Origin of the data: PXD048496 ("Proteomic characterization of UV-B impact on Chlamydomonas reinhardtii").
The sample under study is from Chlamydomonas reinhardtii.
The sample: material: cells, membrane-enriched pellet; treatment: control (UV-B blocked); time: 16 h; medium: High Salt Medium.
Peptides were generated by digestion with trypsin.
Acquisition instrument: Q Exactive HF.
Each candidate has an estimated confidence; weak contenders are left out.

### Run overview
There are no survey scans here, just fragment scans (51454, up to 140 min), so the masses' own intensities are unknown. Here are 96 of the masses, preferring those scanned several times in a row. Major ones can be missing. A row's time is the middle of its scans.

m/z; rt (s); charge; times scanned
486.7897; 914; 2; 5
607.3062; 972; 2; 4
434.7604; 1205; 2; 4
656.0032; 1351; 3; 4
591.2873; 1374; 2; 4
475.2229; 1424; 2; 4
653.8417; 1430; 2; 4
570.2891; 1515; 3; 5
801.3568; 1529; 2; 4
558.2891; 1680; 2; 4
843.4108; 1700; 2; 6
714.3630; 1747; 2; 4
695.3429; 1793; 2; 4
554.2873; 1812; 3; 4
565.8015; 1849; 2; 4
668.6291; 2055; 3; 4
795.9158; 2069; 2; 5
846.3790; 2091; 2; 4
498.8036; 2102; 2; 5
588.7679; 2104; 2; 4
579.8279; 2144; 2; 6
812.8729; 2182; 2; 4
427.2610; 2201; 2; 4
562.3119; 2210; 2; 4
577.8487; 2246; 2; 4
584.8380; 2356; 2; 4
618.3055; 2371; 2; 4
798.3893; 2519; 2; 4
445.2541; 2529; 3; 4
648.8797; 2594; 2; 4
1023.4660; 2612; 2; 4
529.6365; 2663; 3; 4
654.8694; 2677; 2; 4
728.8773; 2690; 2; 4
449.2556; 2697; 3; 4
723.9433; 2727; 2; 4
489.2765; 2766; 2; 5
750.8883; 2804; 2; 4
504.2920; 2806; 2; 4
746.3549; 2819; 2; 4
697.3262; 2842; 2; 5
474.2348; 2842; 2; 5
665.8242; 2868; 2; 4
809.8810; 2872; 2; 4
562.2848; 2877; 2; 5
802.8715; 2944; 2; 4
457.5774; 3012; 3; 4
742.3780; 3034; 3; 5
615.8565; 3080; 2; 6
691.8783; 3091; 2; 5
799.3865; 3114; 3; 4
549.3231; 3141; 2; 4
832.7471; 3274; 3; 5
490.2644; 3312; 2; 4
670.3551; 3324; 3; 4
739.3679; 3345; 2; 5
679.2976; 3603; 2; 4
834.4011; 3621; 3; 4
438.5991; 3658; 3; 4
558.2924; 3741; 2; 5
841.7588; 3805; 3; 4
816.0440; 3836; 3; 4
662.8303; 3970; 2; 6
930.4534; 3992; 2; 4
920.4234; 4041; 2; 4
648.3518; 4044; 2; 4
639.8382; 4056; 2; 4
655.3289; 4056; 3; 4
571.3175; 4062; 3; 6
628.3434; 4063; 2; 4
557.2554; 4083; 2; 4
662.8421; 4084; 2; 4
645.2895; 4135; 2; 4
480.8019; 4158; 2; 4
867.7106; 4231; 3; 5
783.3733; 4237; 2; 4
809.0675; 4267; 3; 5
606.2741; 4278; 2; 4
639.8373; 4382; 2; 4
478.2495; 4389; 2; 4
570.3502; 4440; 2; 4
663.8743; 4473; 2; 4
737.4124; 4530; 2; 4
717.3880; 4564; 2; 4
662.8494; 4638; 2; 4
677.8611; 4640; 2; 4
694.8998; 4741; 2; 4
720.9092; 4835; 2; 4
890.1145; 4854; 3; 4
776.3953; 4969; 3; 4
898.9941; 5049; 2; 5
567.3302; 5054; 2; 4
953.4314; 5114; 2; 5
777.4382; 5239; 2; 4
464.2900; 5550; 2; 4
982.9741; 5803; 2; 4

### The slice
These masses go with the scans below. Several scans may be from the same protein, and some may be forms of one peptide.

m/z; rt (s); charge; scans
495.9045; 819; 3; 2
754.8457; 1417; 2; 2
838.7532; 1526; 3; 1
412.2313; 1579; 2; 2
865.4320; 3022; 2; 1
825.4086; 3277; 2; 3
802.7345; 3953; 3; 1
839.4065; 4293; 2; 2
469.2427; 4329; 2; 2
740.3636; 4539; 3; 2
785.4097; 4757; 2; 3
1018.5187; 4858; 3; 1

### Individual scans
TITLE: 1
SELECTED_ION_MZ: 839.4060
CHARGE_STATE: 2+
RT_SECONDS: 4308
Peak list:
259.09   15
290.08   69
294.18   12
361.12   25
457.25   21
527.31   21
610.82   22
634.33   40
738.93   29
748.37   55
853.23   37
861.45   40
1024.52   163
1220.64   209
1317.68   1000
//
Fragment assignments: 1317.68 is y11, 1220.64 is y10, 1024.52 is y8, 290.08 is b2, 748.37 is y6, 634.33 is y5, 861.45 is y7, 361.12 is b3, 610.82 is y10^2, 294.18 is internal PPV
Proposed peptides: {"[Formyl]-M[Oxidation]NAPPVYLNPFTNR": 0.85}

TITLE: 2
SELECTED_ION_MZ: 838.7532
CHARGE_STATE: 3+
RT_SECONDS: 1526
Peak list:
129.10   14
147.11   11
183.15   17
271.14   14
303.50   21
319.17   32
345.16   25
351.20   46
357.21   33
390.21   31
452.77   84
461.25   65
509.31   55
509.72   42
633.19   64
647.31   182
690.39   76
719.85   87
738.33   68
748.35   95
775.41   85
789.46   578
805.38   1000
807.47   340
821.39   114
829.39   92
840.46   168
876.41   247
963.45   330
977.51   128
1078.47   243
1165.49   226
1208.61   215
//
Fragment assignments: 805.38 is y9, 789.46 is b8-18, 807.47 is b8, 963.45 is y11, 876.41 is y10, 1078.47 is y12, 1165.49 is y13, 647.31 is y7, 748.35 is y8, 452.77 is b9^2, 690.39 is b7-18, 461.25 is y5, 509.31 is b10^2, 319.17 is y3, 390.21 is y4
Proposed peptides: {"LAAHTLTVPLASSSSDSAGTGEAAGSR": 0.99}

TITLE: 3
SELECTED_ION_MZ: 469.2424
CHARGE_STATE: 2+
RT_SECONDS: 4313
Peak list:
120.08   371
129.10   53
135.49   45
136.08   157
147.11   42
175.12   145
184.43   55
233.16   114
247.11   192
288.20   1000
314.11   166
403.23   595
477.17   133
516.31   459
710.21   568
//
Fragment assignments: 288.20 is y2, 403.23 is y3, 516.31 is y4, 120.08 is Imm-F, 247.11 is a2, 136.08 is Imm-Y, 175.12 is y1
Proposed peptides: {"[Gln->pyro-Glu]-QYFIDLR": 0.98}

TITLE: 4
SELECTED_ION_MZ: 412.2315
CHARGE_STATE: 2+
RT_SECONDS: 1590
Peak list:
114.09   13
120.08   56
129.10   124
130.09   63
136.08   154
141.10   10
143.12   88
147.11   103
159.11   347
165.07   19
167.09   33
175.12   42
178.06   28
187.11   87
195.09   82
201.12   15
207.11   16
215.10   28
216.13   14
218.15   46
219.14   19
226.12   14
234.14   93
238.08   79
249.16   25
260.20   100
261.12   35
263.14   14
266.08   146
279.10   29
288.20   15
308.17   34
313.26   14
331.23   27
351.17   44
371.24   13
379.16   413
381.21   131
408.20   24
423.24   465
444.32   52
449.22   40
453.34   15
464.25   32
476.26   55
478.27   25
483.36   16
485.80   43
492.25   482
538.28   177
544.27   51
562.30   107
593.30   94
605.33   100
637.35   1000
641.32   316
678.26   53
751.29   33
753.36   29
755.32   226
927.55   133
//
Fragment assignments: 637.35 is y5, 159.11 is a2, 538.28 is y4, 136.08 is Imm-Y, 129.10 is y1-18, 147.11 is y1, 260.20 is y2, 187.11 is b2, 130.09 is y1-17
Proposed peptides: {"SVVDYLK": 0.90}

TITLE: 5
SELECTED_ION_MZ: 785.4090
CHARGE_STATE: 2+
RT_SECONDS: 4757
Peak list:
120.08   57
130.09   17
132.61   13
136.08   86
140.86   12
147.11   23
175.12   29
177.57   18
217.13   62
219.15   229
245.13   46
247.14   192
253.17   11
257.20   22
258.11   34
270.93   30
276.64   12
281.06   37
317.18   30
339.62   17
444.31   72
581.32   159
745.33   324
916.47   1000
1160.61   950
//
Fragment assignments: 916.47 is y8, 1160.61 is y10, 745.33 is internal PFGWQE, 219.15 is a2, 247.14 is b2, 136.08 is Imm-Y, 217.13 is internal PF-28, 120.08 is Imm-F, 245.13 is internal PF, 258.11 is internal QE, 147.11 is y1, 130.09 is y1-17
Proposed peptides: {"FVYPFGWQEVAVK": 0.90}

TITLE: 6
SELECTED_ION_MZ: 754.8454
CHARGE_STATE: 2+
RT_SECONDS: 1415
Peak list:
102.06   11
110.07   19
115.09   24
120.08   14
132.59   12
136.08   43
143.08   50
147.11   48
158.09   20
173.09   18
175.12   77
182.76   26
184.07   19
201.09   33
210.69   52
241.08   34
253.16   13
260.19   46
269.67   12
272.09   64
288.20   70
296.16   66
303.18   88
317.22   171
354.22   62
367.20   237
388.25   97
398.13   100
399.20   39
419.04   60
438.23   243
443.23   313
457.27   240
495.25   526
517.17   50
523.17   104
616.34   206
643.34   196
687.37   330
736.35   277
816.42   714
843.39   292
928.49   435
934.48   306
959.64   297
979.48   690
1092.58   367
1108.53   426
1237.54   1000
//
Fragment assignments: 1237.54 is y10, 816.42 is y7, 979.48 is y8, 1108.53 is y9, 687.37 is y6, 616.34 is y5, 303.18 is y2, 175.12 is y1, 143.08 is b2, 136.08 is Imm-Y, 201.09 is internal AE, 115.09 is a2, 158.09 is y1-17, 173.09 is internal AE-28, 102.06 is Imm-E
Proposed peptides: {"AAEEEYEAALEQR": 0.99}

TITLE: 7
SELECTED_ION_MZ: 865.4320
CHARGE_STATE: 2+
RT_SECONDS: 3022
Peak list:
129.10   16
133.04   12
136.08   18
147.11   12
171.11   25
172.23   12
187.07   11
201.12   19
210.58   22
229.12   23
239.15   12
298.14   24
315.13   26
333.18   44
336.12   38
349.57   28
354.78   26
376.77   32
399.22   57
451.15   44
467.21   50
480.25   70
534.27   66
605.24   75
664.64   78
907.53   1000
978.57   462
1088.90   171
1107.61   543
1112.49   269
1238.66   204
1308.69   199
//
Fragment assignments: 907.53 is y9, 1107.61 is y11, 978.57 is y10, 1238.66 is y12, 605.24 is b6-18, 298.14 is internal EAP, 187.07 is b2
Proposed peptides: {"EGASFMEAPVSPVGPVR": 0.90}

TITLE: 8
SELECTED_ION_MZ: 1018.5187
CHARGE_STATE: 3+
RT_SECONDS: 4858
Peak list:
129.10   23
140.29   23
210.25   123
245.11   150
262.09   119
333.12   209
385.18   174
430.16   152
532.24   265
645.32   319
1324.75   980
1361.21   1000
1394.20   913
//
Fragment assignments: 1361.21 is y25^2, 333.12 is b3, 245.11 is y2, 262.09 is b2
Proposed peptides: {"M[Oxidation]NAPPVYLNPFTNRIPGSILGPEDAKPE": 0.60}

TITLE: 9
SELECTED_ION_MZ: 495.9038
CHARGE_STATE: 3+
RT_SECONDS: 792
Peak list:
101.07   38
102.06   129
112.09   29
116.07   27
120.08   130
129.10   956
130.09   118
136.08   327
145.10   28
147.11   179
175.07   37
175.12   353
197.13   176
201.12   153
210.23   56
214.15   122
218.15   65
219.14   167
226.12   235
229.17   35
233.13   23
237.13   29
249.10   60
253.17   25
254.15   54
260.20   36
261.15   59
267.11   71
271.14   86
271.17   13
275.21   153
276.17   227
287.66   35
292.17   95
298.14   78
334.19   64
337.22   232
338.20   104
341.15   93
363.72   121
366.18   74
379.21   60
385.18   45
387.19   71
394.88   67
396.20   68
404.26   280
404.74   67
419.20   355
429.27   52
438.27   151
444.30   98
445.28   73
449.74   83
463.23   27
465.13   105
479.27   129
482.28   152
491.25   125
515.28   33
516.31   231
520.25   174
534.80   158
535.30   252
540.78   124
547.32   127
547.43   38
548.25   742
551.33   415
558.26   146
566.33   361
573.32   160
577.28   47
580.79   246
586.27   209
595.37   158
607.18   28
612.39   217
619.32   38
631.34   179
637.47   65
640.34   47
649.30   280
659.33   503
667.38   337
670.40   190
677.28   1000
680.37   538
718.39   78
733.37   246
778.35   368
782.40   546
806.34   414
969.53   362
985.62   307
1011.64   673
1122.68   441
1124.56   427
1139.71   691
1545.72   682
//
Fragment assignments: 677.28 is b5, 548.25 is b4, 680.37 is y5, 551.33 is y4, 419.20 is b3, 175.12 is y1, 649.30 is a5, 404.26 is y3, 276.17 is y2, 520.25 is a4, 120.08 is Imm-F, 102.06 is Imm-E, 112.09 is Imm-R-17
Proposed peptides: {"RFDEEEEFKTR": 0.99}
Looks chimeric with: QLIVGVNKM[Oxidation]DSDTAGYKK/4 at m/z 496.51, with 147.11 is y1, 275.21 is y2, 438.27 is y3, 566.33 is y5, 667.38 is y6, 782.40 is y7

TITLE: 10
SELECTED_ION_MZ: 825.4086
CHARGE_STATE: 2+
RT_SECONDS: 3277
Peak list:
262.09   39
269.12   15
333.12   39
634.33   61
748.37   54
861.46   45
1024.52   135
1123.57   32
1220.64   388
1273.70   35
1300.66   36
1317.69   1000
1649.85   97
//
Against scan 1, this peptide measures about 27.99 Da lighter. The peaks in common include that scan's y5, y6, y7, y8, y10 and y11. Shifted by that mass: that scan's b2 to 262.09, b3 to 333.12.
Fragment assignments: 1317.69 is y11, 1220.64 is y10, 1024.52 is y8, 634.33 is y5, 748.37 is y6, 861.46 is y7, 333.12 is b3, 262.09 is b2, 1300.66 is y11-17, 269.12 is b3-64
Proposed peptides: {"M[Oxidation]NAPPVYLNPFTNR": 0.99}

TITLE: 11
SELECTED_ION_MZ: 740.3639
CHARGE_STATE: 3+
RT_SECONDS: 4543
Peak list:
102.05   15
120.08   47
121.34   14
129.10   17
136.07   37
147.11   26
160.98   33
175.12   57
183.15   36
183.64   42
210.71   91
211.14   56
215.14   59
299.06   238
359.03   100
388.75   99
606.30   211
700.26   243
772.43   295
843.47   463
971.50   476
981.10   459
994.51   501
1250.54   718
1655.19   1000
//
Fragment assignments: -
Proposed peptides: not identified

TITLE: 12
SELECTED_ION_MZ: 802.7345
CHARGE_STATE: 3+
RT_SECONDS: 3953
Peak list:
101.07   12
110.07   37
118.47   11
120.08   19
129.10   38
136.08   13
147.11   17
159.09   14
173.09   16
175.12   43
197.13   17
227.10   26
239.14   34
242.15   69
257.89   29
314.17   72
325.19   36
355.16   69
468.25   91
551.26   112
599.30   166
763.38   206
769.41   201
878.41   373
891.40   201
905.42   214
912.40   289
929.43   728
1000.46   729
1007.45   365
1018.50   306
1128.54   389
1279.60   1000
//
Fragment assignments: 1000.46 is y8, 929.43 is y7, 1128.54 is y9, 912.40 is y7-17, 769.41 is y6, 599.30 is y4, 314.17 is internal VDV, 242.15 is b2, 175.12 is y1, 325.19 is internal PVGA, 120.08 is Imm-F, 136.08 is Imm-Y, 101.07 is Imm-Q
Proposed peptides: {"IQVDVVPVGANGEQAC[Carbamidomethyl]AVNYFR": 0.90}

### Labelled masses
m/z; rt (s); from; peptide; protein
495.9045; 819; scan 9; RFDEEEEFKTR; arginine--tRNA ligase (A0A2K3DV46)
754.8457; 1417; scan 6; AAEEEYEAALEQR; RING-type E3 ubiquitin transferase (A0A2K3DDL6)
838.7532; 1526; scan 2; LAAHTLTVPLASSSSDSAGTGEAAGSR; RING-type E3 ubiquitin transferase (A0A2K3DDL6)
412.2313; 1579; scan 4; SVVDYLK; Uncharacterized protein (A8J9F6)
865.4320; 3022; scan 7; EGASFMEAPVSPVGPVR; Uncharacterized protein (A8J9F6)
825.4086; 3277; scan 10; M[Oxidation]NAPPVYLNPFTNR; COX90
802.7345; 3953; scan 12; IQVDVVPVGANGEQAC[Carbamidomethyl]AVNYFR; Uncharacterized protein (A8J9F6)
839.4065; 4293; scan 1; [Formyl]-M[Oxidation]NAPPVYLNPFTNR; COX90
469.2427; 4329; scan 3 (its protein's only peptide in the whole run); [Gln->pyro-Glu]-QYFIDLR; Uncharacterized protein (A8HYP8) (rests on one peptide)
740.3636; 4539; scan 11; unknown; -
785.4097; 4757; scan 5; FVYPFGWQEVAVK; PsbP C-terminal domain-containing protein (A8IKE6)
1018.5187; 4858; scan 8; M[Oxidation]NAPPVYLNPFTNRIPGSILGPEDAKPE (uncertain); COX90, if the peptide is right

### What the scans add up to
- Scans 2 and 6: 2 peptides of RING-type E3 ubiquitin transferase (CHLRE_09g389450v5, A0A2K3DDL6). These scans cover residues 328-354 and 873-885 of its 2241 residues.
- Scans 4, 7 and 12: 3 peptides of Uncharacterized protein (CHLRE_16g651550v5, A8J9F6). These scans cover residues 150-156 and 194-232 of its 234 residues.